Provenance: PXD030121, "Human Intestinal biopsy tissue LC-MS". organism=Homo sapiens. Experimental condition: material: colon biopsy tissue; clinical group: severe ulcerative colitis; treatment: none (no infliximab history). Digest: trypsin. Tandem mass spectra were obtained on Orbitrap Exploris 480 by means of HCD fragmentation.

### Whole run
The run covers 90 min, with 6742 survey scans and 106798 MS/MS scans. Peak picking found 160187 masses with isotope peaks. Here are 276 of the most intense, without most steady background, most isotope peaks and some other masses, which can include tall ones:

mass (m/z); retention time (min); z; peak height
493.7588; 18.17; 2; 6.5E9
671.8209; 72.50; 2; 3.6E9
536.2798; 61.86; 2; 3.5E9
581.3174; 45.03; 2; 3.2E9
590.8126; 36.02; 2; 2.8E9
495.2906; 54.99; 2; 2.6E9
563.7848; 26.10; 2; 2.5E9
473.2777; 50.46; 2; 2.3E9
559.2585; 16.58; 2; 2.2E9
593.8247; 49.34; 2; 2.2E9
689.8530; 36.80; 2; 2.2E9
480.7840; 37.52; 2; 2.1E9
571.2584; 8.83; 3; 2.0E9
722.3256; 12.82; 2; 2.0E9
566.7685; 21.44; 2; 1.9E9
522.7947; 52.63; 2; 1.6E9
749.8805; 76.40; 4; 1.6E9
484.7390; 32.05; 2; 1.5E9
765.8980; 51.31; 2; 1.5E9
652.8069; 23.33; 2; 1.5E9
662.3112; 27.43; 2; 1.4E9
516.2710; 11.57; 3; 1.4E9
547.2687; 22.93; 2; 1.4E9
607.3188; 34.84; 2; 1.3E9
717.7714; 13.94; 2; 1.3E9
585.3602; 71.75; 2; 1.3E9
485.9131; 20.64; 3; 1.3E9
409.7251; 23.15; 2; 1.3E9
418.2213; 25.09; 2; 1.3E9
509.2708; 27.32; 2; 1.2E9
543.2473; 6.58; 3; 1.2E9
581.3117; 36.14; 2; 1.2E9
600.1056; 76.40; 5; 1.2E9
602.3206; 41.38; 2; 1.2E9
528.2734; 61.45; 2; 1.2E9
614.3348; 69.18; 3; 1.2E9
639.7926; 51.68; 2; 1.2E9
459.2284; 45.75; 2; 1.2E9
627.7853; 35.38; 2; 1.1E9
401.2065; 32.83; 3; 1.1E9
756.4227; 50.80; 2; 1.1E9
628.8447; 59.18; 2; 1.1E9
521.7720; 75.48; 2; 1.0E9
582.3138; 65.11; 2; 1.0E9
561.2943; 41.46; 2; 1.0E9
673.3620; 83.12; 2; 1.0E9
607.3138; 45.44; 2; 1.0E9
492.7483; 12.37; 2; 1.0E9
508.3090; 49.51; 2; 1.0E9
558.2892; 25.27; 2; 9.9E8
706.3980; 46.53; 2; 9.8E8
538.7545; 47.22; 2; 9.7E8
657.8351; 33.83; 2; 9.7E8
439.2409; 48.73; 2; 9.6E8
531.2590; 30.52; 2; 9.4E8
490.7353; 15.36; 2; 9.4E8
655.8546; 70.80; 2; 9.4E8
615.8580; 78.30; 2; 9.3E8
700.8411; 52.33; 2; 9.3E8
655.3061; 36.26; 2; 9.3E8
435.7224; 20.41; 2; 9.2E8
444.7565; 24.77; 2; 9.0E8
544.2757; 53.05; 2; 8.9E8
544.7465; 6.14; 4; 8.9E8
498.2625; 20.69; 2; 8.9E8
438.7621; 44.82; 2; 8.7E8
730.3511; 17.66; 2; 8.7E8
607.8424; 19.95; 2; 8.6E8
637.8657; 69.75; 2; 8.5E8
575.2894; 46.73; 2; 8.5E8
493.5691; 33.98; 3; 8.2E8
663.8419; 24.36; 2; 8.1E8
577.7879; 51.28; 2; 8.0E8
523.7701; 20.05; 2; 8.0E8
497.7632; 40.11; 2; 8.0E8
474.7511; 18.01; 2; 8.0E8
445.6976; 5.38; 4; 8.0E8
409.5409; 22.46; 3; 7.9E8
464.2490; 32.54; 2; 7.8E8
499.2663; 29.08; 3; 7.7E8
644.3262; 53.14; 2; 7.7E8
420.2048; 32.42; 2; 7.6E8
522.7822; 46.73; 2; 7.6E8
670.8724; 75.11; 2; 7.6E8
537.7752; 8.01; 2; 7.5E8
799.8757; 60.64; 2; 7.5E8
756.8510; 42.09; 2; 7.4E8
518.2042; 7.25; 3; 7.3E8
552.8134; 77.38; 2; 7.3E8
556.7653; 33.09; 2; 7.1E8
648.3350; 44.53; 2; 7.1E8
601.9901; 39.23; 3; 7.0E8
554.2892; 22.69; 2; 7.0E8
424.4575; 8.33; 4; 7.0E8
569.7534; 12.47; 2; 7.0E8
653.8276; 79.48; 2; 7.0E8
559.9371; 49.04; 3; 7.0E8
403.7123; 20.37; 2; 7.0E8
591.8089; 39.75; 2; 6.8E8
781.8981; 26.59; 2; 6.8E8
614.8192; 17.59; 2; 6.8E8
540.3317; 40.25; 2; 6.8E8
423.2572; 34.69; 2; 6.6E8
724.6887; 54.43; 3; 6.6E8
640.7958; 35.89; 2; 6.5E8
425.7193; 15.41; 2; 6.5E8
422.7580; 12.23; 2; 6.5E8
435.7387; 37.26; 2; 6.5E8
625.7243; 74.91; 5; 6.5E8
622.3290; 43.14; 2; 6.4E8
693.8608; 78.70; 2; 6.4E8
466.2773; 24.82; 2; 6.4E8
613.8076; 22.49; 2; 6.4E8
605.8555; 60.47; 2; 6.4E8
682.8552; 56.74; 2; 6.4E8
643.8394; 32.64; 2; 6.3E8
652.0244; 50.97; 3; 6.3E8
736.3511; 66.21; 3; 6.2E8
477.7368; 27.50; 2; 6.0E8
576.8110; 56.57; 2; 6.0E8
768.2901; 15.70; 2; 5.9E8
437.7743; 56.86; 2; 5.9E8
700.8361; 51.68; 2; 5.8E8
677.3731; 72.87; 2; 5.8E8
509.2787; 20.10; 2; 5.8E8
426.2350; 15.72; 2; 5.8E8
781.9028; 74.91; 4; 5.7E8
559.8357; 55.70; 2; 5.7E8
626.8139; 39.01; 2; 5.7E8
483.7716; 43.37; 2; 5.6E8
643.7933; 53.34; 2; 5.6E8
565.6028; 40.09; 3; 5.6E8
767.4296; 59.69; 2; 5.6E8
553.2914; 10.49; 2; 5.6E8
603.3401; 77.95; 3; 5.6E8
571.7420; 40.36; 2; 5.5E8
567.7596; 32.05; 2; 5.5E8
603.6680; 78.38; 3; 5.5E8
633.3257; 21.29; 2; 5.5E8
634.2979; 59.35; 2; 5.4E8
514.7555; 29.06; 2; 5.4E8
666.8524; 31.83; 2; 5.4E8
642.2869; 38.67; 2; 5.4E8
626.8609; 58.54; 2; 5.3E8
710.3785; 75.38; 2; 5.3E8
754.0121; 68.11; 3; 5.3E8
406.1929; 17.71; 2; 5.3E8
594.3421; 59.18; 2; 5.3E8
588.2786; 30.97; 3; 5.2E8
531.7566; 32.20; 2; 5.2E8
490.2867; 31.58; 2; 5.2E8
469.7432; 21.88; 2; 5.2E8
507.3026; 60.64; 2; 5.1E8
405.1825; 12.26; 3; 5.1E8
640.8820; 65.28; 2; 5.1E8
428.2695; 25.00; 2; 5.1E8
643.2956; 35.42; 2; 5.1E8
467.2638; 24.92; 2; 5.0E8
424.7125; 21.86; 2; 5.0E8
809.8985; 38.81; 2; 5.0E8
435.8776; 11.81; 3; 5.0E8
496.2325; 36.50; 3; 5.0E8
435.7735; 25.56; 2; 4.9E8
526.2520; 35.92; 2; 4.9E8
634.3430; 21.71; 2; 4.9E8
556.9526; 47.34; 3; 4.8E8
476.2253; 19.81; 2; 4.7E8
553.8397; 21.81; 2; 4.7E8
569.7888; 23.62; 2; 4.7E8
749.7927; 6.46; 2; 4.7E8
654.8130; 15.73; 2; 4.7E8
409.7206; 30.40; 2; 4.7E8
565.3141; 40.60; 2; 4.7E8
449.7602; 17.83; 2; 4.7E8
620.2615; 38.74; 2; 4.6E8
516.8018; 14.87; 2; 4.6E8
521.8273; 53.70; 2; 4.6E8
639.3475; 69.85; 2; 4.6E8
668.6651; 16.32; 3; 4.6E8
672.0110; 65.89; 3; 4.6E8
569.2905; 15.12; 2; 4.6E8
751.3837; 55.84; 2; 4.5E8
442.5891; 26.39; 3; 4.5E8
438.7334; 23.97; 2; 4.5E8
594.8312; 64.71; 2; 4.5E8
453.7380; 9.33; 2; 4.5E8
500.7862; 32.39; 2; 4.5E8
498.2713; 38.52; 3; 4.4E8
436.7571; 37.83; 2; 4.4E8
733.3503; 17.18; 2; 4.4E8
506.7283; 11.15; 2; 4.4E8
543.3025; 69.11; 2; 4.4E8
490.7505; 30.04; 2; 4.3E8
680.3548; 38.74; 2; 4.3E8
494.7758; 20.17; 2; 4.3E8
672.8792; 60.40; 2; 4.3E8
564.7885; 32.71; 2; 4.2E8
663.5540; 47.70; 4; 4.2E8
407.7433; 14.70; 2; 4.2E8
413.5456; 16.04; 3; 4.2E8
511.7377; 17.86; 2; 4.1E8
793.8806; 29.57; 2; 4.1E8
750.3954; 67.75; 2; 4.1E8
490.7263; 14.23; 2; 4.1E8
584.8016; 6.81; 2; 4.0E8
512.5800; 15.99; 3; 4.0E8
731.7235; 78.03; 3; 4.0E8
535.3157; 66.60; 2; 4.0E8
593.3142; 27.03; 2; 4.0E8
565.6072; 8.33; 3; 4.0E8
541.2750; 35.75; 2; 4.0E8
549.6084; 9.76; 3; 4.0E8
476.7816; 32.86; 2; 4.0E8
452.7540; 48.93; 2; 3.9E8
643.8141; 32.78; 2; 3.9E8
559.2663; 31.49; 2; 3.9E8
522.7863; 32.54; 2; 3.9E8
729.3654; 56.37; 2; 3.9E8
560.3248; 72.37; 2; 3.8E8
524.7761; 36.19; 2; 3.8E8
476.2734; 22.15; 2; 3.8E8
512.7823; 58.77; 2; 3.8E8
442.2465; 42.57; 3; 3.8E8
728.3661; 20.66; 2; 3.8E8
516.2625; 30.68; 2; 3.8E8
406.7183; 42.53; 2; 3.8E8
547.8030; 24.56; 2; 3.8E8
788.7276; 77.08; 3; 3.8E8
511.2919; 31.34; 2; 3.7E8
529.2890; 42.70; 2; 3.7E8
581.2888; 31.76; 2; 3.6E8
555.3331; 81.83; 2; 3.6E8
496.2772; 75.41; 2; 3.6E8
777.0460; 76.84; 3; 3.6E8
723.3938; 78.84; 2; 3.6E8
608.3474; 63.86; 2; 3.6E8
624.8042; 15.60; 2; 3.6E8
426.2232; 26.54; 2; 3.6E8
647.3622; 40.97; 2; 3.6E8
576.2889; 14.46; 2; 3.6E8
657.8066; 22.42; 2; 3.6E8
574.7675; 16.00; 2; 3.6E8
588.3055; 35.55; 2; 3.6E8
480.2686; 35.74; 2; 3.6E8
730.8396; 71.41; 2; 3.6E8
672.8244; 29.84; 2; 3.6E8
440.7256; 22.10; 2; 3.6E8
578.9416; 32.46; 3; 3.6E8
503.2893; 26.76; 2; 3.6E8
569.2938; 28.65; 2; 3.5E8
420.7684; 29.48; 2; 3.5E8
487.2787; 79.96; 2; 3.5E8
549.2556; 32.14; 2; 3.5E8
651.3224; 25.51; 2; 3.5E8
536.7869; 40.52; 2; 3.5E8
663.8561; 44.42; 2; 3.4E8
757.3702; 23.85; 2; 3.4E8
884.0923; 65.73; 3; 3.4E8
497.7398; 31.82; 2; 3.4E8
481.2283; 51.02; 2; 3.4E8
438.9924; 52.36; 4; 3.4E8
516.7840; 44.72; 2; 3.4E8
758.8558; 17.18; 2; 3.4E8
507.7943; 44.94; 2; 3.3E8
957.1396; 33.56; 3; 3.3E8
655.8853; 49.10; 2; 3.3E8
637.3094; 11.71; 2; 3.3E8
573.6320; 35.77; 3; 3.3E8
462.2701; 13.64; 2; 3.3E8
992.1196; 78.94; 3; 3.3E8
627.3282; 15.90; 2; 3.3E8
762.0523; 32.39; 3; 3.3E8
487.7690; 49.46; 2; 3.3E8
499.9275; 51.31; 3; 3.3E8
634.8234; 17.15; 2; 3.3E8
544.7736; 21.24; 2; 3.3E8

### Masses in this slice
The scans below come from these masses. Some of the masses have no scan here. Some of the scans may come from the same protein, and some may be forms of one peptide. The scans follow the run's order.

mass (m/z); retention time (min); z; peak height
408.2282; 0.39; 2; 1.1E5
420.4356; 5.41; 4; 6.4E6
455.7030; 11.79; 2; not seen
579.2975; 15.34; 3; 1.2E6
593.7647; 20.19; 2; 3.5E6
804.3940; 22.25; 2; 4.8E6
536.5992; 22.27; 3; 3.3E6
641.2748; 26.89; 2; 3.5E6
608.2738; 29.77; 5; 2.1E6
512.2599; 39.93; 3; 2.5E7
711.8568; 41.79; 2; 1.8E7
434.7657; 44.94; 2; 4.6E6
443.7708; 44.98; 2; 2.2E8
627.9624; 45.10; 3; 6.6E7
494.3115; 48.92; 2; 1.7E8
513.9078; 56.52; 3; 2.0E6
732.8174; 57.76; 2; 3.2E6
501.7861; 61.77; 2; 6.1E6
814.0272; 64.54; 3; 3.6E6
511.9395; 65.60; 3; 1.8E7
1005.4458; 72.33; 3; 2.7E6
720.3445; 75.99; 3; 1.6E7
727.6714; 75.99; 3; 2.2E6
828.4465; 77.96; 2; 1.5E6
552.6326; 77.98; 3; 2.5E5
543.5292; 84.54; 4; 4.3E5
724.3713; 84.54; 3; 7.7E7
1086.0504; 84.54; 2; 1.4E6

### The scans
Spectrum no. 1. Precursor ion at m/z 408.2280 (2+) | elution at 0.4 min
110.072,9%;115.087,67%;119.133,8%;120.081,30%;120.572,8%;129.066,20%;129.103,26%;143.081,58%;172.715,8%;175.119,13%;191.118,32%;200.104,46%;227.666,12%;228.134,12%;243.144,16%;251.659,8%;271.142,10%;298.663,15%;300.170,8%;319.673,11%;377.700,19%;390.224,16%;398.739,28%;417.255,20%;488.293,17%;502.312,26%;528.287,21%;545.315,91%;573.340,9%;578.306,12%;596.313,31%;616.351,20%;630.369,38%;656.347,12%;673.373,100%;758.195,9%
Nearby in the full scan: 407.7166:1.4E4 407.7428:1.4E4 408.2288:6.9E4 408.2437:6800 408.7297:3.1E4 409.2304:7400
Interpreted peaks:
ion	m/z
a(2)	115.087
int(AG)	129.066
b(2)	143.081
y(1)	175.119
b(3)	200.104
a(4)	243.144
b(4)	271.142
y(6)-NH3++	300.170
y(3)	417.255
y(4)	488.293
y(5)-NH3	528.287
y(5)	545.315
y(6)	616.351
y(7)-NH3	656.347
y(7)	673.373
Sequences that fit:
  AAGAGAAK(+43.01)R, probability 0.90
Source protein: Histone H1.5 (H1-5, P16401)

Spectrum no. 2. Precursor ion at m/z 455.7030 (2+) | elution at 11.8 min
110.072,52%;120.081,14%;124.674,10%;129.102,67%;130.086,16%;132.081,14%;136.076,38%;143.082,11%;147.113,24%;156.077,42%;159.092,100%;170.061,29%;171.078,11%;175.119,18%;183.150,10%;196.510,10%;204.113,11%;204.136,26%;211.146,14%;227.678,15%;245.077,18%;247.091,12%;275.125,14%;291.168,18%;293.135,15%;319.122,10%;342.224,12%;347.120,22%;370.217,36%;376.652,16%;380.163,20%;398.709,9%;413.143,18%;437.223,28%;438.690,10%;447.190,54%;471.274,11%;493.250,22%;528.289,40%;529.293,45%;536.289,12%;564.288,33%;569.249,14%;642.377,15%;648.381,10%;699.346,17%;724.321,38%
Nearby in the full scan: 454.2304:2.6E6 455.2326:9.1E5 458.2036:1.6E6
Interpreted peaks:
ion	m/z
H immonium	110.072
y(1)	156.077
W immonium	159.092
y(2)-H2O	275.125
y(2)	293.135
a(2)	319.122
b(2)	347.120
y(3)	380.163
p-NH3++	447.190
y(4)	493.250
y(5)	564.288
y(6)	724.321
Sequences that fit:
  WC(+57.02)ALSHH, probability 0.99
Source protein: Serotransferrin (TF, P02787)

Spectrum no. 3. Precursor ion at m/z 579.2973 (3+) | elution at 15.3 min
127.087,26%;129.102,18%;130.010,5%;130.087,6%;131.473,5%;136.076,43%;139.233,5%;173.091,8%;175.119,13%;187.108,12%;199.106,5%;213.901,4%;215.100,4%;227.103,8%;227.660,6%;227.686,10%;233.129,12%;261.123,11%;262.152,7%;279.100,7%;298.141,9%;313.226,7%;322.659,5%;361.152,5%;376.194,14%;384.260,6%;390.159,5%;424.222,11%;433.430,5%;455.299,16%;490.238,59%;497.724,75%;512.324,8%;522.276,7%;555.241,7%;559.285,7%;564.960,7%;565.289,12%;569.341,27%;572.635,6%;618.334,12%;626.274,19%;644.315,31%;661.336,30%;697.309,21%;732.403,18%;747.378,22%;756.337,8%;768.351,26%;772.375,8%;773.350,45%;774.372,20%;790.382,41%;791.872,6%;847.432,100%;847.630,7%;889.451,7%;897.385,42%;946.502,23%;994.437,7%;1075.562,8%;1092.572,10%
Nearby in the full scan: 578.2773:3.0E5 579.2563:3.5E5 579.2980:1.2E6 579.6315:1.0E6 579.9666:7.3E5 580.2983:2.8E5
Interpreted peaks:
ion	m/z
Y immonium	136.076
y(1)	175.119
y(2)	262.152
int(YD)	279.100
b(3)	313.226
y(5)-NH3++	322.659
y(3)	376.194
b(4)	384.260
b(9)++	424.222
b(5)	455.299
y(4)	490.238
b(6)	512.324
b(7)	569.341
y(5)-NH3	644.315
y(5)	661.336
b(8)	732.403
y(6)-H2O	772.375
y(6)-NH3	773.350
y(6)	790.382
b(9)	847.432
y(7)	889.451
b(10)	946.502
b(11)	1075.562
Sequences that fit:
  KALAAGGYDVEK(+43.01)NNSR, probability 0.90
Source protein: Histone H1.5 (H1-5, P16401)

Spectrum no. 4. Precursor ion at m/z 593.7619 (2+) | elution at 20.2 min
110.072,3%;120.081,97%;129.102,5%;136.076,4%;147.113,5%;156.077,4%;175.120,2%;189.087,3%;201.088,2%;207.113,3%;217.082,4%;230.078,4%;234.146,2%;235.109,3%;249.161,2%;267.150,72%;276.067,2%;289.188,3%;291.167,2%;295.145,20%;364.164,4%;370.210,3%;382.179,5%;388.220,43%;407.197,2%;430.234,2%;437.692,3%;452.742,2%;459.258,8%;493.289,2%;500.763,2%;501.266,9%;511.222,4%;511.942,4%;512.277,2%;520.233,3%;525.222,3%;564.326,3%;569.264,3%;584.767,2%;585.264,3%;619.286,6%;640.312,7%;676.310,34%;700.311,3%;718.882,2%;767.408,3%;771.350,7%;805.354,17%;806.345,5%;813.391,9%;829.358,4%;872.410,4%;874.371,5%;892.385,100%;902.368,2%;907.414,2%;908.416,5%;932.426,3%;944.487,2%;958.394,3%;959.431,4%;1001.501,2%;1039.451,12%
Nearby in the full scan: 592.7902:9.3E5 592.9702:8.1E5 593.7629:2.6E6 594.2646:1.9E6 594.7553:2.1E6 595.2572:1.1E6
Interpreted peaks:
ion	m/z
F immonium	120.081
y(1)-H2O	129.102
y(1)	147.113
int(SE-CO)	189.087
int(FS-CO)	207.113
int(SE)	217.082
y(2)	234.146
int(FS)	235.109
a(2)	267.150
y(3)	291.167
b(2)	295.145
b(3)-H2O	364.164
y(4)-H2O	370.210
b(3)	382.179
y(4)	388.220
y(9)-H2O++	437.692
y(5)	459.258
b(4)	511.222
y(10)++	520.233
p-H2O++	584.767
y(6)	619.286
y(7)	676.310
y(8)	805.354
y(9)-H2O	874.371
y(9)	892.385
y(10)	1039.451
Sequences that fit:
  FFSEGC(+57.02)APGSK, probability 0.99
Source protein: Serotransferrin (TF, P02787)

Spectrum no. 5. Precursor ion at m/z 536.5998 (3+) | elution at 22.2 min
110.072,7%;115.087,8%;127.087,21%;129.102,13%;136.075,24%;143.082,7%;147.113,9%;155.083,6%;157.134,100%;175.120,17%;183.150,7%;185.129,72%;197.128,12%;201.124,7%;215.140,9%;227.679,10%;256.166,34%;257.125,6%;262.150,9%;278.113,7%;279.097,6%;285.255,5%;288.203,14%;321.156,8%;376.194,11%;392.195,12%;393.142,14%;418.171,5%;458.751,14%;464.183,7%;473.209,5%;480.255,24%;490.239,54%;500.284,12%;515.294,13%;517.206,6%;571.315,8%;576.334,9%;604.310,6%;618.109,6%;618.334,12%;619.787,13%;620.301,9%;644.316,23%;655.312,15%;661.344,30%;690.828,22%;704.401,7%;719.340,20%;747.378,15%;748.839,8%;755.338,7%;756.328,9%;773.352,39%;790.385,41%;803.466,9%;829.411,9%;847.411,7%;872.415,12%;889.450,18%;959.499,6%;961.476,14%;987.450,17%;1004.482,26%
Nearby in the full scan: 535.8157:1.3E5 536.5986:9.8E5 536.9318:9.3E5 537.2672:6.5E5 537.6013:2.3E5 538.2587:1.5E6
Relative to scan 3, the neutral mass is about 128.09 Da lighter. Shared peaks include that scan's y(1), y(2), y(3), y(4), y(5), y(6) and y(7). Shifted by that mass: that scan's b(3) to 185.129 (b(2) here), b(4) to 256.166 (b(3) here), b(8) to 604.310 (b(7) here), b(9) to 719.340 (b(8) here).
Interpreted peaks:
ion	m/z
int(AA-CO)	115.087
Y immonium	136.075
int(AA)	143.082
a(2)	157.134
y(1)	175.120
b(2)	185.129
b(3)	256.166
int(AAGG)	257.125
y(2)	262.150
int(GGY)	278.113
int(YD)	279.097
y(3)	376.194
int(GGYD)	393.142
y(4)-NH3	473.209
y(4)	490.239
b(7)	604.310
y(5)-NH3	644.316
y(5)	661.344
b(8)	719.340
y(6)-NH3	773.352
y(6)	790.385
y(7)-NH3	872.415
y(7)	889.450
y(8)-NH3	987.450
y(8)	1004.482
Sequences that fit:
  ALAAGGYDVEK(+43.01)NNSR, probability 0.90
Source protein: Histone H1.5 (H1-5, P16401)

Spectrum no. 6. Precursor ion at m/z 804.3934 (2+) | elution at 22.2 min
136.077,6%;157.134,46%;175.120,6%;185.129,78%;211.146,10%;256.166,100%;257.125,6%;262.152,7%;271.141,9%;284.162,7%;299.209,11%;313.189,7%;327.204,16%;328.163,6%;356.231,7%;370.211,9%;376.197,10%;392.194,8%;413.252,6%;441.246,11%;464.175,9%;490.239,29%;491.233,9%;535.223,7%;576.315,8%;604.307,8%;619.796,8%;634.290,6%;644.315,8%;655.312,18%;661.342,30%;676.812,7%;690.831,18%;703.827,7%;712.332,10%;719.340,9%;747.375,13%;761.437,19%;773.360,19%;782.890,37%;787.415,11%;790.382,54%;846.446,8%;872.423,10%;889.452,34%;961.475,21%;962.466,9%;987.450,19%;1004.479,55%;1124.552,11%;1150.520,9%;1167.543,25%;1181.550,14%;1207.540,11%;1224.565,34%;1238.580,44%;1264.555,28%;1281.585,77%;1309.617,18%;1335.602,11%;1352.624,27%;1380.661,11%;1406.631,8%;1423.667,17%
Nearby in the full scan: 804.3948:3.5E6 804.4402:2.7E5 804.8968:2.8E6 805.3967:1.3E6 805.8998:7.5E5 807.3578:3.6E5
Same neutral mass as scan 5, at another charge and at about the same time. Recurring here: that scan's y(1), y(2), y(3), y(4), y(5), y(6), y(7) and y(8).
Interpreted peaks:
ion	m/z
Y immonium	136.077
a(2)	157.134
y(1)	175.120
b(2)	185.129
b(3)	256.166
int(AAGG)	257.125
y(2)	262.152
a(4)	299.209
int(LAAG)	313.189
b(4)	327.204
y(3)	376.197
a(6)	413.252
b(6)	441.246
y(4)	490.239
a(7)	576.315
b(7)	604.307
y(5)-NH3	644.315
y(5)	661.342
y(12)++	676.812
y(13)-NH3++	703.827
y(13)++	712.332
b(8)	719.340
y(6)-NH3	773.360
y(6)	790.382
y(7)-NH3	872.423
y(7)	889.452
y(8)-NH3	987.450
y(8)	1004.479
y(9)-NH3	1150.520
y(9)	1167.543
y(10)-NH3	1207.540
y(10)	1224.565
y(11)-NH3	1264.555
y(11)	1281.585
y(12)-NH3	1335.602
y(12)	1352.624
y(13)-NH3	1406.631
y(13)	1423.667
Sequences that fit:
  ALAAGGYDVEK(+43.01)NNSR, probability 0.90
Source protein: Histone H1.5 (H1-5, P16401)

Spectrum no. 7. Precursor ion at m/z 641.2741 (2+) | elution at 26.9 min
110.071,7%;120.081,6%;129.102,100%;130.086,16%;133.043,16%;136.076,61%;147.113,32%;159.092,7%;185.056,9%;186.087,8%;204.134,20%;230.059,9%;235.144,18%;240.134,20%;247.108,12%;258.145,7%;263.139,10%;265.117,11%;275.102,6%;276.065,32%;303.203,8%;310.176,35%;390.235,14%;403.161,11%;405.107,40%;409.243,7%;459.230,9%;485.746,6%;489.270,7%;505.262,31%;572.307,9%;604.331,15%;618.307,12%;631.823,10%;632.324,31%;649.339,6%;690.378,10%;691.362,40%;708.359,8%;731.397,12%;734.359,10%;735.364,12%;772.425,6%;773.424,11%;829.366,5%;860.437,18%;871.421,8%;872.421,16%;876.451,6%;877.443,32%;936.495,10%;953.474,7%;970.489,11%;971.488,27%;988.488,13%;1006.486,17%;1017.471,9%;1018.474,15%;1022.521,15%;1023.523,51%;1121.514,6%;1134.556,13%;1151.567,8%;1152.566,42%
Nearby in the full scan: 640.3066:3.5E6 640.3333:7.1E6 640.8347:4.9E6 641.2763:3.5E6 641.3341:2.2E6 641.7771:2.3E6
Interpreted peaks:
ion	m/z
y(1)-H2O	129.102
y(1)-NH3	130.086
a(1)	133.043
y(1)	147.113
W immonium	159.092
y(2)	204.134
b(2)	276.065
y(3)	303.203
y(4)	390.235
int(EWS)	403.161
b(3)	405.107
y(5)	505.262
y(6)	604.331
y(7)	691.362
y(8)	877.443
y(9)	1006.486
y(10)	1121.514
Sequences that fit:
  C(+57.02)DEWSVN(+0.98)SVGK, probability 0.99
Source protein: Serotransferrin (TF, P02787)

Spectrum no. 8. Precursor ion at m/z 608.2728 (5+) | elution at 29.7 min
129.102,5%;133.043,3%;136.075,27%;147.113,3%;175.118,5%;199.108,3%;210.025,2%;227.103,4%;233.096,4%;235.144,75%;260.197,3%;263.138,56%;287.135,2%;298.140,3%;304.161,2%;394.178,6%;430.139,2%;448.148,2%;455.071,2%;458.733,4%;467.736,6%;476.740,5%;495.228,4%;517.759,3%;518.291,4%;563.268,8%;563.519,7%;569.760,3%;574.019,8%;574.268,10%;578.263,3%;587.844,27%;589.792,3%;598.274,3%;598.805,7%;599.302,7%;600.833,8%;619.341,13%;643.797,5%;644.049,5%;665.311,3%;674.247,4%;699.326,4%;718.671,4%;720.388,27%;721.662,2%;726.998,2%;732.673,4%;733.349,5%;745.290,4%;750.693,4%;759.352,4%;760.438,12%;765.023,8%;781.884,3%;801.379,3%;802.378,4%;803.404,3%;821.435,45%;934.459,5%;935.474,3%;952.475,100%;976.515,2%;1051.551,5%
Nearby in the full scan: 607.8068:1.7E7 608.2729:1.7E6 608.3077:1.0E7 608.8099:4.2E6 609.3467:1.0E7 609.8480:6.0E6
Interpreted peaks:
ion	m/z
C(cam) immonium	133.043
y(1)	175.118
y(2)-NH3	287.135
y(2)	304.161
b(4)-H2O	430.139
b(4)	448.148
y(9)++	598.274
y(5)	665.311
b(6)	674.247
y(17)+++	732.673
b(7)	745.290
y(18)+++	765.023
y(12)++	781.884
Sequences that fit:
  EGTC(+57.02)PEAPTDEC(+57.02)KPVK(+43.01)WC(+57.02)ALSHHER, probability 0.35
Source protein: Serotransferrin (TF, P02787), if the peptide is right

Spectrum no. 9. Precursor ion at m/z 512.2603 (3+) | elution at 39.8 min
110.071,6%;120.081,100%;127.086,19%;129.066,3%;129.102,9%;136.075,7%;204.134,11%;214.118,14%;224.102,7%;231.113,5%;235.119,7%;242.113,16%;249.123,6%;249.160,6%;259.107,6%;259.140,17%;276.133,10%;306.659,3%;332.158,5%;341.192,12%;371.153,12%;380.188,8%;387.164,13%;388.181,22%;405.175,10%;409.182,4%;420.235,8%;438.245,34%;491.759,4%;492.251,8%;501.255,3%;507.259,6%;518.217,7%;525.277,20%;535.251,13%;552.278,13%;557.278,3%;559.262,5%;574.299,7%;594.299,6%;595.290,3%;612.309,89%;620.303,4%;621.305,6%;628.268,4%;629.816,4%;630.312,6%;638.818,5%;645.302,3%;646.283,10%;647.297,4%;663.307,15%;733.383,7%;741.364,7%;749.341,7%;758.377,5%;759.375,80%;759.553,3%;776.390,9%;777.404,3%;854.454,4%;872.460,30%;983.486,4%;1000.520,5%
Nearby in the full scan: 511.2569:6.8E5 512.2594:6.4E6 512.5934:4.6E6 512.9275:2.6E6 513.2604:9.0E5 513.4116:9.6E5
Interpreted peaks:
ion	m/z
H immonium	110.071
F immonium	120.081
y(1)-H2O	129.102
y(2)	204.134
int(PH)	235.119
b(2)-NH3	242.113
b(2)	259.140
int(FQ)	276.133
y(6)++	306.659
b(5)++	332.158
y(3)	341.192
b(3)-NH3	371.153
y(7)++	380.188
int(EFQ-H2O)	387.164
b(3)	388.181
int(EFQ)	405.175
int(SSPH)	409.182
y(4)-H2O	420.235
y(4)	438.245
y(9)-H2O++	491.759
y(9)-NH3++	492.251
a(4)	507.259
y(5)	525.277
b(4)	535.251
y(10)++	574.299
y(6)-H2O	594.299
y(6)	612.309
y(11)-H2O++	629.816
y(11)-H2O++ M+1	630.312
y(11)++	638.818
b(5)-H2O	645.302
b(5)-NH3	646.283
b(5)	663.307
y(7)-H2O	741.364
b(6)-H2O	758.377
y(7)	759.375
b(6)	776.390
y(8)-H2O	854.454
y(8)	872.460
y(9)-NH3	983.486
y(9)	1000.520
Sequences that fit:
  (+43.01)-SKEFQLFSSPHGK, probability 0.80
  SK(+43.01)EFQLFSSPHGK, probability 0.05
Source protein: Serotransferrin (TF, P02787)

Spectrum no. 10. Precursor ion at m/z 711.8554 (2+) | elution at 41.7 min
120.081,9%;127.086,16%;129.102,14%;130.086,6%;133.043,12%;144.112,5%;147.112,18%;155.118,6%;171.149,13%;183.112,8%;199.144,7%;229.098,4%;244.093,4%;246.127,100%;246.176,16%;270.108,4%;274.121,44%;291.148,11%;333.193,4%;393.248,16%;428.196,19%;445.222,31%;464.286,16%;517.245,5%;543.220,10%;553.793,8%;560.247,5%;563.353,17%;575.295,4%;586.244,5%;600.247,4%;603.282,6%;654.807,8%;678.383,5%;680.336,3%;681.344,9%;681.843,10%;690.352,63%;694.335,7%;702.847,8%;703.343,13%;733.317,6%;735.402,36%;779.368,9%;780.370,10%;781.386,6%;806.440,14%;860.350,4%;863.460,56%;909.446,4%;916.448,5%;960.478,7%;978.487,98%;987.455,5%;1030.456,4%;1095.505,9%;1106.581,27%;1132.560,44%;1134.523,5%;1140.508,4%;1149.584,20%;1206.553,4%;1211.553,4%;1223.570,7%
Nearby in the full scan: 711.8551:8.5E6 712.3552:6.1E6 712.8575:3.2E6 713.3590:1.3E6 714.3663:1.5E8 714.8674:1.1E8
Interpreted peaks:
ion	m/z
F immonium	120.081
y(1)-H2O	129.102
y(1)-NH3	130.086
a(1)	133.043
y(1)	147.112
int(DGA)	244.093
a(2)	246.127
b(2)	274.121
y(3)	393.248
b(3)-NH3	428.196
b(3)	445.222
y(4)	464.286
b(4)-NH3	543.220
b(4)	560.247
y(5)	563.353
y(11)++	575.295
b(5)-NH3	600.247
y(6)	678.383
p-H2O++	702.847
p-NH3++	703.343
y(7)	735.402
y(8)	806.440
b(8)	860.350
y(9)	863.460
y(10)-H2O	960.478
y(10)	978.487
b(10)	1030.456
y(11)-NH3	1132.560
y(11)	1149.584
Sequences that fit:
  C(+57.02)LK(+43.01)DGAGDVAFVK, probability 0.90
Source protein: Serotransferrin (TF, P02787)

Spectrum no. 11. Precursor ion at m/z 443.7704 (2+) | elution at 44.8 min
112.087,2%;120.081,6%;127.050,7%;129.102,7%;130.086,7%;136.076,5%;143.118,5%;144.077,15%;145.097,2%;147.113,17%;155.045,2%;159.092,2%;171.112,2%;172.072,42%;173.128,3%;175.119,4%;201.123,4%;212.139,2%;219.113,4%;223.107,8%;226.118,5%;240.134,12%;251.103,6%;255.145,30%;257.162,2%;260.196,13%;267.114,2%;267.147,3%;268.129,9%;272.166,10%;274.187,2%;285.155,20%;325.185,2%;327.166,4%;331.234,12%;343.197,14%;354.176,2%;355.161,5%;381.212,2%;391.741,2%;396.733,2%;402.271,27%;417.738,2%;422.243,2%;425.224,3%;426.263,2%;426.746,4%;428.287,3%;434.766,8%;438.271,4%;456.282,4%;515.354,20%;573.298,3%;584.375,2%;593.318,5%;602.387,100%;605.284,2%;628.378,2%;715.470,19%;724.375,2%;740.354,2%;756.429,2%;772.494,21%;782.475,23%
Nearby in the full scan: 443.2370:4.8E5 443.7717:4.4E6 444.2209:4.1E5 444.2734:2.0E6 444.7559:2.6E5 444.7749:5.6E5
Interpreted peaks:
ion	m/z
y(1)-H2O	129.102
y(1)-NH3	130.086
int(GL-CO)	143.118
a(2)	144.077
y(1)	147.113
b(2)-NH3	155.045
int(GL)	171.112
b(2)	172.072
int(LS-CO)	173.128
int(LS)	201.123
a(3)	257.162
y(2)	260.196
b(3)-H2O	267.147
b(3)-NH3	268.129
b(3)	285.155
y(3)	331.234
int(SLAA)	343.197
b(4)-H2O	354.176
b(4)-NH3	355.161
y(4)	402.271
p-H2O++	434.766
y(5)	515.354
y(6)-H2O	584.375
y(6)	602.387
y(7)	715.470
y(8)	772.494
Sequences that fit:
  NGLSLAALK, probability 0.99
Source protein: Histone H1.5 (H1-5, P16401)

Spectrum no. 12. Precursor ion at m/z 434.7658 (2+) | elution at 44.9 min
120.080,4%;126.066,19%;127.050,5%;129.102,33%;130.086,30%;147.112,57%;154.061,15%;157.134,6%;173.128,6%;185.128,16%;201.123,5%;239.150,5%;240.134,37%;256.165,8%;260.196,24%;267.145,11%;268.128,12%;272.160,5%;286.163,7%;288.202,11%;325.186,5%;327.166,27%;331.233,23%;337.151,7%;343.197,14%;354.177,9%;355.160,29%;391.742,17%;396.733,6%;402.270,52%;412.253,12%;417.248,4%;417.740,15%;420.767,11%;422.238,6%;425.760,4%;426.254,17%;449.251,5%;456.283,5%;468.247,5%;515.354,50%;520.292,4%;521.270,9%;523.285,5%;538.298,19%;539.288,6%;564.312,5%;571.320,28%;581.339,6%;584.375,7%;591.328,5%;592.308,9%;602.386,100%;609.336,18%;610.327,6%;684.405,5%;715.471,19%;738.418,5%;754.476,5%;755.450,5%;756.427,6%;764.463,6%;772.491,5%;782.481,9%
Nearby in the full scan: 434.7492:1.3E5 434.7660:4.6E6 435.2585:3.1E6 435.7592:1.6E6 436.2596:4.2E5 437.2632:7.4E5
Interpreted peaks: no ion series assigned
Sequences that fit: unassigned

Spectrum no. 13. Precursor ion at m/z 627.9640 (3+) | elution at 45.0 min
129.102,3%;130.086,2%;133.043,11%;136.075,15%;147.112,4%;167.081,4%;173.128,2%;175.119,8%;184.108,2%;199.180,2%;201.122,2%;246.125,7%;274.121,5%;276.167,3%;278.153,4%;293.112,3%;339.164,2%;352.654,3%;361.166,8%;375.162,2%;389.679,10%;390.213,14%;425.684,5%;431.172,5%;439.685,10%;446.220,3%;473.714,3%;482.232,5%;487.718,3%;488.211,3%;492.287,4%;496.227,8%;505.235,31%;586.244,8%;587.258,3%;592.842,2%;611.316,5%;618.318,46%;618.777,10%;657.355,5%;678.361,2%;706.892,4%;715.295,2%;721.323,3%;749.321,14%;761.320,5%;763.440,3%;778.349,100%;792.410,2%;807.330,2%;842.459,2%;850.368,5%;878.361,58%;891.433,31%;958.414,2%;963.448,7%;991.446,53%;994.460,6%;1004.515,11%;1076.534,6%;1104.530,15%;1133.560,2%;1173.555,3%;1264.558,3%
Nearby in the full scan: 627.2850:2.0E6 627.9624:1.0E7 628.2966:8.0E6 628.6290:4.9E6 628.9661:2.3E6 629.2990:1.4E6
Interpreted peaks:
ion	m/z
C(cam) immonium	133.043
Y immonium	136.075
y(1)	175.119
int(LC(+57.02)-CO)	246.125
int(LC(+57.02))	274.121
y(2)	276.167
int(YE)	293.112
b(6)++	375.162
y(6)++	389.679
y(3)	390.213
b(7)-NH3++	431.172
b(7)++	439.685
y(7)++	446.220
b(8)-NH3++	487.718
y(4)-NH3	488.211
b(8)++	496.227
y(4)	505.235
y(5)	618.318
a(6)	721.323
b(6)	749.321
y(6)-NH3	761.320
y(6)	778.349
a(7)	850.368
b(7)	878.361
y(7)	891.433
a(8)	963.448
b(8)	991.446
y(8)	1004.515
a(9)	1076.534
b(9)	1104.530
y(9)	1133.560
b(10)	1264.558
Sequences that fit:
  ADRDQYELLC(+57.02)LDNTR, probability 0.99
Source protein: Serotransferrin (TF, P02787)
Probable second peptide in the scan: QMDSNWTLMK (2+), giving y(1) 147.112, y(2) 278.153, y(4) 492.287, y(5) 678.361, y(6) 792.410, y(8) 994.460

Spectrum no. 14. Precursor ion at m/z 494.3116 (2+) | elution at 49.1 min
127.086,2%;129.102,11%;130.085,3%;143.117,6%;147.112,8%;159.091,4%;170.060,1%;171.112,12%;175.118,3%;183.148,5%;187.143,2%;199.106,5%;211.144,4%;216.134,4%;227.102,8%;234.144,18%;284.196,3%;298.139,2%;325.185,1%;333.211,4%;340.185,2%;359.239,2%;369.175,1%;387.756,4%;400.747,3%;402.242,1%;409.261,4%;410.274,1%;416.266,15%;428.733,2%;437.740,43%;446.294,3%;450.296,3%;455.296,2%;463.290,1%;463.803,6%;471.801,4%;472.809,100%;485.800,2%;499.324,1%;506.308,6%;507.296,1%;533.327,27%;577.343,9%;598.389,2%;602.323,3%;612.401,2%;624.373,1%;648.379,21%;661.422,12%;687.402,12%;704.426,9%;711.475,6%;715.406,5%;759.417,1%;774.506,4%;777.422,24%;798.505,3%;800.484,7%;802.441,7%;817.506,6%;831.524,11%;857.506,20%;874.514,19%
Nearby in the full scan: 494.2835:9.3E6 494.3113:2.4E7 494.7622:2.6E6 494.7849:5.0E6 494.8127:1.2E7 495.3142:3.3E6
Interpreted peaks:
ion	m/z
y(1)-H2O	129.102
y(1)-NH3	130.085
a(2)	143.117
y(1)	147.112
b(2)	171.112
y(2)-H2O	216.134
y(2)	234.144
b(3)	284.196
y(3)	333.211
y(7)-NH3++	400.747
y(7)++	409.261
y(4)	446.294
b(4)	455.296
p-NH3++	485.800
y(5)	533.327
y(6)-NH3	687.402
y(6)	704.426
y(7)-NH3	800.484
y(7)	817.506
y(8)-NH3	857.506
Sequences that fit:
  LGLK(+43.01)SLVSK, probability 0.65
  LGIK(+43.01)SLVSK, probability 0.20
Source protein: Histone H1.5 (H1-5, P16401) (or a close relative)

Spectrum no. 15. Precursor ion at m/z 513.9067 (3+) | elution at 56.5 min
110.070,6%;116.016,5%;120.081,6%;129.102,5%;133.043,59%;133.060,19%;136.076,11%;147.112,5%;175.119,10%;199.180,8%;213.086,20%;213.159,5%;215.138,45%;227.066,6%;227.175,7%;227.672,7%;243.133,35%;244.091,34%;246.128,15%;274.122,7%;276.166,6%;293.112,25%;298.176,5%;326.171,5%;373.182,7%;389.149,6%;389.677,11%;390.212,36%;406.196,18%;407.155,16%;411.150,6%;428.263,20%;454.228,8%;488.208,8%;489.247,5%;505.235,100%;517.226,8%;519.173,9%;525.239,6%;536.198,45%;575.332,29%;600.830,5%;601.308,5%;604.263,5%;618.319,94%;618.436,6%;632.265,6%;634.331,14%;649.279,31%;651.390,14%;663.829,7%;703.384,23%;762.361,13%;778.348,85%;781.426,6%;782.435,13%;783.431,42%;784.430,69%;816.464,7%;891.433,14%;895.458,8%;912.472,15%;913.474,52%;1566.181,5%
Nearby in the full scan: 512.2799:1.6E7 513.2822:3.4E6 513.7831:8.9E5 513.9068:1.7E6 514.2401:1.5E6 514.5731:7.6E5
Compared with scan 13, the neutral mass is about 342.17 Da lighter. Shared peaks include scan 13's y(1), y(2), y(3), y(4), y(5), y(6), y(6)++ and y(7). Moved by the same mass: that scan's b(6) to 407.155 (b(3) here), b(7) to 536.198 (b(4) here), b(8) to 649.279 (b(5) here), b(9) to 762.361 (b(6) here).
Interpreted peaks:
ion	m/z
C(cam) immonium	133.043
Y immonium	136.076
y(1)	175.119
int(LL-CO)	199.180
int(EL-CO)	215.138
b(2)-NH3	227.066
int(LL)	227.175
int(EL)	243.133
b(2)	244.091
int(LC(+57.02)-CO)	246.128
int(LC(+57.02))	274.122
y(2)	276.166
int(YE)	293.112
y(3)-NH3	373.182
b(3)-H2O	389.149
y(6)++	389.677
y(3)	390.212
int(YEL)	406.196
b(3)	407.155
y(4)-NH3	488.208
y(4)	505.235
b(4)-NH3	519.173
b(4)	536.198
y(5)	618.319
b(5)	649.279
b(6)	762.361
y(6)	778.348
y(7)	891.433
Sequences that fit:
  DQYELLC(+57.02)LDNTR, probability 0.99
Source protein: Serotransferrin (TF, P02787)

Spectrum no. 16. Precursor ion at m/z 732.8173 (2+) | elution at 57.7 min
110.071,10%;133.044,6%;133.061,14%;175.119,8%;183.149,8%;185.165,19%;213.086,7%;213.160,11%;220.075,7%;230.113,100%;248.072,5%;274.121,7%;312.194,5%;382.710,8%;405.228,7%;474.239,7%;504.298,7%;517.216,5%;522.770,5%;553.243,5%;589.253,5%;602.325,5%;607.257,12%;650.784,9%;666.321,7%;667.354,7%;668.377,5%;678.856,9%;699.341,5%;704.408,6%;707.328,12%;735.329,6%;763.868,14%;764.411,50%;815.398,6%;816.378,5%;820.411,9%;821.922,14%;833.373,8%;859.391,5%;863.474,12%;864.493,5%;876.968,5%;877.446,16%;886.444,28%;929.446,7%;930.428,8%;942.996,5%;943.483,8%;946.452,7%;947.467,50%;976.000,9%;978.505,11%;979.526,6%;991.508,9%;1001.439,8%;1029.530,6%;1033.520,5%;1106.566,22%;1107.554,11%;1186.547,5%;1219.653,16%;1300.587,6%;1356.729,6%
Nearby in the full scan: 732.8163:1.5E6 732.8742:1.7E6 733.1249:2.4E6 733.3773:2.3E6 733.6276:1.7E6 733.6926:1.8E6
Interpreted peaks:
ion	m/z
C(cam) immonium	133.044
y(1)	133.061
y(2)-NH3	213.086
y(2)	230.113
b(2)	274.121
b(8)	833.373
y(7)	859.391
b(9)	946.452
Sequences that fit:
  LC(+57.02)MGSGLNLC(+57.02)EPN, probability 0.99
Source protein: Serotransferrin (TF, P02787)

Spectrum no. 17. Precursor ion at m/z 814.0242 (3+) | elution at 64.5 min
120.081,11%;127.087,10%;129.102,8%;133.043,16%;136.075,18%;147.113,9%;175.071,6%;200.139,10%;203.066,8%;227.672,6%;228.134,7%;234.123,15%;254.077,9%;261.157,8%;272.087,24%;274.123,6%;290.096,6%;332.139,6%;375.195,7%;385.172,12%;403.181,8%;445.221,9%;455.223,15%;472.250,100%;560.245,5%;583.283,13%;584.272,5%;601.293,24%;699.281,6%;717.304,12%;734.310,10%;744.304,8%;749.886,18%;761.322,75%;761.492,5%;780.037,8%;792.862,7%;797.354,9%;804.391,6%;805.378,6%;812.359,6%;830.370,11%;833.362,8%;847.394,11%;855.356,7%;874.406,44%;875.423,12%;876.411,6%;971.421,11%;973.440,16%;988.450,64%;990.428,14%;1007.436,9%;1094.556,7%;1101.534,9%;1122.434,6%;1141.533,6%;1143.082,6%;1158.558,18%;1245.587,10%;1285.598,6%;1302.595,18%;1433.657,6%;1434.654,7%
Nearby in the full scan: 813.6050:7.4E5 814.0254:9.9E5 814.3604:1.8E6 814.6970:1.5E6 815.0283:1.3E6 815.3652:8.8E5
Interpreted peaks:
ion	m/z
y(1)-H2O	129.102
C(cam) immonium	133.043
y(1)	147.113
a(2)	175.071
int(LN-CO)	200.139
b(2)	203.066
int(LN)	228.134
y(2)	261.157
b(3)-H2O	272.087
int(LC(+57.02))	274.123
b(3)	290.096
int(C(+57.02)K(+43.01))	332.139
y(3)	375.195
b(4)-H2O	385.172
b(4)	403.181
int(LC(+57.02)K(+43.01))	445.221
y(4)-NH3	455.223
y(4)	472.250
y(5)-H2O	583.283
y(5)-NH3	584.272
y(5)	601.293
b(6)	734.310
y(6)-NH3	744.304
y(6)	761.322
y(14)++	797.354
b(7)-NH3	830.370
b(7)	847.394
y(7)	874.406
y(8)-NH3	971.421
y(8)	988.450
b(8)	1007.436
y(9)	1101.534
y(10)-NH3	1141.533
y(10)	1158.558
y(11)	1245.587
y(12)-NH3	1285.598
y(12)	1302.595
y(13)	1433.657
y(13) M+1	1434.654
Sequences that fit:
  DSSLC(+57.02)K(+43.01)LC(+57.02)MGSGLNLC(+57.02)EPNNK, probability 0.90
Source protein: Serotransferrin (TF, P02787)

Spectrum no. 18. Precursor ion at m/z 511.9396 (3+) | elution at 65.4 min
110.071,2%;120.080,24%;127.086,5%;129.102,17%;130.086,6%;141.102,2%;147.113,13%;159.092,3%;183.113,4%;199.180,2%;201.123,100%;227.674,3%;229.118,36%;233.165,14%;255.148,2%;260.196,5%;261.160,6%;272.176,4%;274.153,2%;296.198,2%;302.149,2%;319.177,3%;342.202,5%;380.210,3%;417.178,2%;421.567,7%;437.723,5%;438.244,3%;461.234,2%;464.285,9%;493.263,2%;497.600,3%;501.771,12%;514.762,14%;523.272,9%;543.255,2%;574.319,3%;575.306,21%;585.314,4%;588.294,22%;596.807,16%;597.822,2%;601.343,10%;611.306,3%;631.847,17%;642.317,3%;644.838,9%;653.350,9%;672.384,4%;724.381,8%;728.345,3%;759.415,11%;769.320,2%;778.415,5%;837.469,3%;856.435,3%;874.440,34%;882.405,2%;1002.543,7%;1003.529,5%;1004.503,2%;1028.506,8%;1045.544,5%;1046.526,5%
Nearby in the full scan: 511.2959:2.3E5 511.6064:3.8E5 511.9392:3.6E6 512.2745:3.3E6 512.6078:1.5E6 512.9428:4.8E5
Interpreted peaks:
ion	m/z
H immonium	110.071
F immonium	120.080
y(1)-H2O	129.102
y(1)-NH3	130.086
y(1)	147.113
a(2)	201.123
b(2)	229.118
int(LF-CO)	233.165
y(2)	260.196
int(LF)	261.160
int(FK(+43.01))	319.177
b(3)	342.202
y(7)++	380.210
y(8)++	437.723
y(4)	464.285
y(9)-NH3++	514.762
y(9)++	523.272
y(10)-NH3++	588.294
y(10)++	596.807
y(5)	601.343
y(11)-NH3++	644.838
y(11)++	653.350
y(6)	672.384
y(7)	759.415
y(8)-H2O	856.435
y(8)	874.440
y(9)-NH3	1028.506
y(9)	1045.544
Sequences that fit:
  DLLFK(+43.01)DSAHGFLK, probability 0.90
Source protein: Serotransferrin (TF, P02787)

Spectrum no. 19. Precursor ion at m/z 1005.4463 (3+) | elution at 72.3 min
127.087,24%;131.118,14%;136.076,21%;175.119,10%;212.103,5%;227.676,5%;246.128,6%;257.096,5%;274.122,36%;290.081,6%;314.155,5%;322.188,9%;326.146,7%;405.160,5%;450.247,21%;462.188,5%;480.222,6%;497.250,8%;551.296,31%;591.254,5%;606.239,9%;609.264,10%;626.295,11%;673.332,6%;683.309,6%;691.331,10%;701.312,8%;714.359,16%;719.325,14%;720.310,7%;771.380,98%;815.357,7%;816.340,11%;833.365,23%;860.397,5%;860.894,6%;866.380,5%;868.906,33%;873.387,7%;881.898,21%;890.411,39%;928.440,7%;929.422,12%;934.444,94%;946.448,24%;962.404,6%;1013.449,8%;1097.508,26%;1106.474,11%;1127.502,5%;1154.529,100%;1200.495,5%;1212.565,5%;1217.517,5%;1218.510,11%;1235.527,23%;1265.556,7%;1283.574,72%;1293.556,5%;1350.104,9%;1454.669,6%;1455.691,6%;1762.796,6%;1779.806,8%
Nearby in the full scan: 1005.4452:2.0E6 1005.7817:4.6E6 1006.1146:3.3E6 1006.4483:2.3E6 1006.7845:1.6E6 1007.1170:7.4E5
Compared with scan 16, the neutral mass is about 1549.70 Da heavier. Shared peaks include that scan's b(2), b(8) and b(9). Shifted by that mass: scan 16's y(2) to 1779.806 (y(15) here).
Interpreted peaks:
ion	m/z
Y immonium	136.076
y(1)	175.119
int(PN)	212.103
a(2)	246.128
b(2)	274.122
int(C(+57.02)E)	290.081
y(2)	322.188
int(PNN)	326.146
b(3)	405.160
y(4)	450.247
b(4)	462.188
int(PNNK(+43.01))	497.250
y(5)	551.296
b(6)	606.239
int(PNNK(+43.01)E)	626.295
int(PNNK(+43.01)EG)	683.309
a(7)	691.331
b(7)-H2O	701.312
y(6)	714.359
b(7)	719.325
y(7)	771.380
b(8)-H2O	815.357
b(8)-NH3	816.340
b(8)	833.365
b(15)++	866.380
y(15)-NH3++	881.898
y(15)++	890.411
b(9)-H2O	928.440
b(9)-NH3	929.422
y(8)	934.444
b(9)	946.448
y(9)	1097.508
b(10)	1106.474
y(10)	1154.529
b(11)-H2O	1217.517
b(11)-NH3	1218.510
b(11)	1235.527
y(11)-H2O	1265.556
y(11)	1283.574
y(12)	1454.669
y(15)-NH3	1762.796
y(15)	1779.806
Sequences that fit:
  LC(+57.02)MGSGLNLC(+57.02)EPNNK(+43.01)EGYYGYTGAFR, probability 0.90
Source protein: Serotransferrin (TF, P02787)

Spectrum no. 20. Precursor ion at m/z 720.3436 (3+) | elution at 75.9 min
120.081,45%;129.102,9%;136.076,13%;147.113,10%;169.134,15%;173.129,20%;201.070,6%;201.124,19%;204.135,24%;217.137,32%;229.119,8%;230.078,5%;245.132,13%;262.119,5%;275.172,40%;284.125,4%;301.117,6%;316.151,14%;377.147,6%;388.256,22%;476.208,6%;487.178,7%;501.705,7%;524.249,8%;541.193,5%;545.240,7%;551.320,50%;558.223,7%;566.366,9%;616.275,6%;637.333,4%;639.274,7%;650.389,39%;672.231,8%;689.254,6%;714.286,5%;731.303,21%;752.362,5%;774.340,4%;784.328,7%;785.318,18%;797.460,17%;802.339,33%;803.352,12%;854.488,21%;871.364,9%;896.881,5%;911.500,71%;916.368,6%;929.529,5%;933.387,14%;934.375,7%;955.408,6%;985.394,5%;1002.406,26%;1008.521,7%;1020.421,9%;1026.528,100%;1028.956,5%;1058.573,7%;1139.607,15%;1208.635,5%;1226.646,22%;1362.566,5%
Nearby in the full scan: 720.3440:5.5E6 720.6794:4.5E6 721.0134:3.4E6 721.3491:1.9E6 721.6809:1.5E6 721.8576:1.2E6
Interpreted peaks:
ion	m/z
F immonium	120.081
y(1)-H2O	129.102
Y immonium	136.076
y(1)	147.113
int(SL-CO)	173.129
int(SL)	201.124
y(2)	204.135
a(2)	217.137
int(LD)	229.119
int(DGG)	230.078
b(2)	245.132
int(GGF)	262.119
y(3)	275.172
int(NGE)	301.117
int(SLD)	316.151
int(DGGF)	377.147
y(4)	388.256
b(5)	545.240
y(5)	551.320
b(6)	616.275
y(6)	650.389
b(7)-NH3	714.286
b(7)	731.303
b(8)-H2O	784.328
b(8)-NH3	785.318
y(7)	797.460
b(8)	802.339
y(8)	854.488
y(9)	911.500
b(9)-NH3	916.368
b(9)	933.387
b(10)-H2O	1002.406
y(10)-H2O	1008.521
b(10)	1020.421
y(10)	1026.528
y(11)	1139.607
y(12)-H2O	1208.635
y(12)	1226.646
b(14)	1362.566
Sequences that fit:
  IMNGEADAMSLDGGFVYIAGK, probability 0.99
Source protein: Serotransferrin (TF, P02787)

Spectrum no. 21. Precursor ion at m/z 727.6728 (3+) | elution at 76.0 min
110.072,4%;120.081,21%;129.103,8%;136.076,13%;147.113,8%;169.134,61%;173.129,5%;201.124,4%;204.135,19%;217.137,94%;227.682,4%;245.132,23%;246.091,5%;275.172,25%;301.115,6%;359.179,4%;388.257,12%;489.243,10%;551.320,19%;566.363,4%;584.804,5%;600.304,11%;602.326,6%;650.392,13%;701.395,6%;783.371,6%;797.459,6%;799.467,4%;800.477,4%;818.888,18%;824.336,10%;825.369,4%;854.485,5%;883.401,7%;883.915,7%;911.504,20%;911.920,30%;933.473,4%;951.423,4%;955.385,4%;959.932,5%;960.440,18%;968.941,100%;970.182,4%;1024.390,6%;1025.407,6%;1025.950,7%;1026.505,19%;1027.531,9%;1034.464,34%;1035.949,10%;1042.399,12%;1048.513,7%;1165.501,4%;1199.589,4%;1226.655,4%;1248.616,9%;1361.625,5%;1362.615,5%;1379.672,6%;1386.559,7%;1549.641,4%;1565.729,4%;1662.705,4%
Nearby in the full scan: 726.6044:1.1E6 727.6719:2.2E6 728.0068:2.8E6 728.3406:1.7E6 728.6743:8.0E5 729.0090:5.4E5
Relative to scan 20, this peptide measures about 21.99 Da heavier. Recurring here: scan 20's y(2), y(3), y(4), y(5), y(6), y(7), y(8) and y(9). Moved by the same mass: scan 20's y(10) to 1048.513, y(12) to 1248.616.
Interpreted peaks:
ion	m/z
F immonium	120.081
y(1)-H2O	129.103
Y immonium	136.076
y(1)	147.113
int(SL-CO)	173.129
int(SL)	201.124
y(2)	204.135
a(2)	217.137
b(2)	245.132
int(MN)	246.091
y(3)	275.172
int(NGE)	301.115
b(3)	359.179
y(4)	388.257
y(5)	551.320
y(6)	650.392
y(15)++	783.371
y(7)	797.459
y(16)++	818.888
y(8)	854.485
y(17)++	883.401
y(9)	911.504
y(18)++	911.920
y(19)-H2O++	959.932
y(19)-NH3++	960.440
y(19)++	968.941
y(20)-NH3++	1025.950
y(20)++	1034.464
y(10)	1048.513
y(12)	1248.616
y(13)	1379.672
y(15)	1565.729
Sequences that fit:
  IMNGEADAMSLDGGFVYIAGK plus a sodium ion in place of a proton (+21.982 Da), site not determined, probability 0.90
Source protein: Serotransferrin (TF, P02787)

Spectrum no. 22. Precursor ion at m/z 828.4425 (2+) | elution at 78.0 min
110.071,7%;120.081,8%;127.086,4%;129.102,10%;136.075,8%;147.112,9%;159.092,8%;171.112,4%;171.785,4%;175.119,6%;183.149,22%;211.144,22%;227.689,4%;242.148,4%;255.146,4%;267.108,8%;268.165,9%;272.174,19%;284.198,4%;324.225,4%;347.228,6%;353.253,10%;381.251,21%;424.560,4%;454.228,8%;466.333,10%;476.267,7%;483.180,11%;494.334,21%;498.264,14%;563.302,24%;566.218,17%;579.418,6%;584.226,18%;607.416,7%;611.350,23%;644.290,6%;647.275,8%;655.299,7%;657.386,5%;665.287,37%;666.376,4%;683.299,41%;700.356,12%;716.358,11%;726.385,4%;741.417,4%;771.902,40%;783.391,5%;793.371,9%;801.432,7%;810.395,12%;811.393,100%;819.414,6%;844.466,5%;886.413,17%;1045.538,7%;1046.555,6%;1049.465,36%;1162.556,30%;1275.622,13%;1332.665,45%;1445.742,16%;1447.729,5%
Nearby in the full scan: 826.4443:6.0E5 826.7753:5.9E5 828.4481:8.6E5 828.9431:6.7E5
Interpreted peaks:
ion	m/z
Y immonium	136.075
int(IG)	171.112
y(1)	175.119
a(2)	183.149
b(2)	211.144
y(2)-NH3	255.146
int(PIG)	268.165
y(2)	272.174
int(IGL)	284.198
b(3)	324.225
a(4)	353.253
b(4)	381.251
b(5)	494.334
y(4)	498.264
b(6)	607.416
y(5)	611.350
y(6)	726.385
y(13)++	771.902
y(7)	886.413
b(9)	1045.538
y(8)	1049.465
y(9)	1162.556
y(10)	1275.622
y(11)	1332.665
y(12)	1445.742
Sequences that fit:
  IPIGLLYC(+57.02)DLPEPR, probability 0.99
Source protein: Serotransferrin (TF, P02787)

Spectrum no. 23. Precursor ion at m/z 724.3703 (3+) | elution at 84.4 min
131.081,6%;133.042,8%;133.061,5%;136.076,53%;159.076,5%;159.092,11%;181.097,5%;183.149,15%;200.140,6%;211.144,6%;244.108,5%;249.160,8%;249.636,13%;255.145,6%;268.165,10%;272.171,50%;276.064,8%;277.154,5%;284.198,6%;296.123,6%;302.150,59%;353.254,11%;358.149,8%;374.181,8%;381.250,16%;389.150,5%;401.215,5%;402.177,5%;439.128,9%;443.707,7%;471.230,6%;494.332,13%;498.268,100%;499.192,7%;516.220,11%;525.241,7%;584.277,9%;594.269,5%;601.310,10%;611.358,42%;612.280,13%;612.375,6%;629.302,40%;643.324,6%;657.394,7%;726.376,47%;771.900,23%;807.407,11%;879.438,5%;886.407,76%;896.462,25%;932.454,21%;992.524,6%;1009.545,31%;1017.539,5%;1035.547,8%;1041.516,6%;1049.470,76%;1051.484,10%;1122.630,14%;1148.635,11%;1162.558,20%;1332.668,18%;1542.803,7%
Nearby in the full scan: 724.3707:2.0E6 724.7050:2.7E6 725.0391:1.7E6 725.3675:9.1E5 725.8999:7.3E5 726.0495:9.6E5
Against scan 22, the neutral mass is about 515.22 Da heavier. Shared peaks include scan 22's y(4), y(5), y(6), y(7), y(8), y(9), y(11) and y(13)++. Shifted by that mass: that scan's b(4) to 896.462 (b(9) here), b(5) to 1009.545 (b(10) here), b(6) to 1122.630 (b(11) here).
Interpreted peaks:
ion	m/z
a(2)	131.081
C(cam) immonium	133.042
Y immonium	136.076
b(2)	159.076
W immonium	159.092
int(IP-CO)	183.149
int(IP)	211.144
int(GW)	244.108
int(LY-CO)	249.160
y(4)++	249.636
y(2)-NH3	255.145
int(PIG)	268.165
y(2)	272.171
int(C(+57.02)D)	276.064
int(LY)	277.154
int(IGL)	284.198
int(GWN)	358.149
a(4)	374.181
int(IPIG)	381.250
int(C(+57.02)DL)	389.150
y(3)	401.215
b(4)	402.177
int(YC(+57.02)D)	439.128
y(7)++	443.707
int(PIGLL)	494.332
y(4)	498.268
b(5)-NH3	499.192
b(5)	516.220
y(8)++	525.241
a(6)	601.310
y(5)	611.358
b(6)-NH3	612.280
b(6)	629.302
int(PIGLLY)	657.394
y(6)	726.376
y(13)++	771.900
b(9)-NH3	879.438
y(7)	886.407
b(9)	896.462
b(10)-NH3	992.524
b(10)	1009.545
y(8)	1049.470
b(11)	1122.630
y(9)	1162.558
y(11)	1332.668
y(13)	1542.803
Sequences that fit:
  SAGWNIPIGLLYC(+57.02)DLPEPR, probability 0.99
Source protein: Serotransferrin (TF, P02787)

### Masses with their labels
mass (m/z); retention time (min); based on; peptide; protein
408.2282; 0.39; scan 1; AAGAGAAK(+43.01)R; H1-5
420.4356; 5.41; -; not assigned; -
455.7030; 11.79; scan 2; WC(+57.02)ALSHH; TF
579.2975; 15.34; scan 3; KALAAGGYDVEK(+43.01)NNSR; H1-5
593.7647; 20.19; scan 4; FFSEGC(+57.02)APGSK; TF
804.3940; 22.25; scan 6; ALAAGGYDVEK(+43.01)NNSR; H1-5
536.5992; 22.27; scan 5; ALAAGGYDVEK(+43.01)NNSR; H1-5
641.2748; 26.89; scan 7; C(+57.02)DEWSVN(+0.98)SVGK; TF
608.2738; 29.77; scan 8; EGTC(+57.02)PEAPTDEC(+57.02)KPVK(+43.01)WC(+57.02)ALSHHER (only a guess); TF, if the peptide is right
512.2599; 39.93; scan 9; (+43.01)-SKEFQLFSSPHGK (site uncertain); TF
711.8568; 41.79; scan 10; C(+57.02)LK(+43.01)DGAGDVAFVK; TF
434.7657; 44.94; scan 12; not assigned; -
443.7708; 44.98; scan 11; NGLSLAALK; H1-5
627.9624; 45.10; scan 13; ADRDQYELLC(+57.02)LDNTR; TF
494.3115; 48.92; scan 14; LGLK(+43.01)SLVSK (I or L uncertain); H1-5 (or a close relative)
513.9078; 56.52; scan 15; DQYELLC(+57.02)LDNTR; TF
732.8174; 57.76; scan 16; LC(+57.02)MGSGLNLC(+57.02)EPN; TF
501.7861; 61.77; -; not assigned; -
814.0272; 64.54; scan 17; DSSLC(+57.02)K(+43.01)LC(+57.02)MGSGLNLC(+57.02)EPNNK; TF
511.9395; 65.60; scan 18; DLLFK(+43.01)DSAHGFLK; TF
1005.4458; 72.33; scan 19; LC(+57.02)MGSGLNLC(+57.02)EPNNK(+43.01)EGYYGYTGAFR; TF
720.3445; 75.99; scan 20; IMNGEADAMSLDGGFVYIAGK; TF
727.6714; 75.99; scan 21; IMNGEADAMSLDGGFVYIAGK with a sodium ion in place of a proton (+21.982 Da) (unlocalised); TF
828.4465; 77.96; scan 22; IPIGLLYC(+57.02)DLPEPR; TF
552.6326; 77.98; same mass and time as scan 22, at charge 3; IPIGLLYC(+57.02)DLPEPR; TF
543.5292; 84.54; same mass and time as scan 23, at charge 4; SAGWNIPIGLLYC(+57.02)DLPEPR; TF
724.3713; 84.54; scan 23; SAGWNIPIGLLYC(+57.02)DLPEPR; TF
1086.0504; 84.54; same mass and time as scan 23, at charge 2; SAGWNIPIGLLYC(+57.02)DLPEPR; TF

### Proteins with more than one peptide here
- Scans 1, 3, 5, 6, 11 and 14: 5 peptides of Histone H1.5 (H1-5, P16401). These scans cover residues 28-36, 58-82 and 85-93 of its 226 residues. 1 of the peptides could also come from a close relative.
- Scans 2, 4, 7, 9, 10, 13, 15, 16, 17, 18, 19, 20, 21, 22 and 23: 14 peptides of Serotransferrin (TF, P02787). These scans cover residues 144-162, 213-225, 237-251, 298-323, 363-369, 374-384, 400-420, 498-508 and 510-541 of its 698 residues. Scan 8 may belong here too.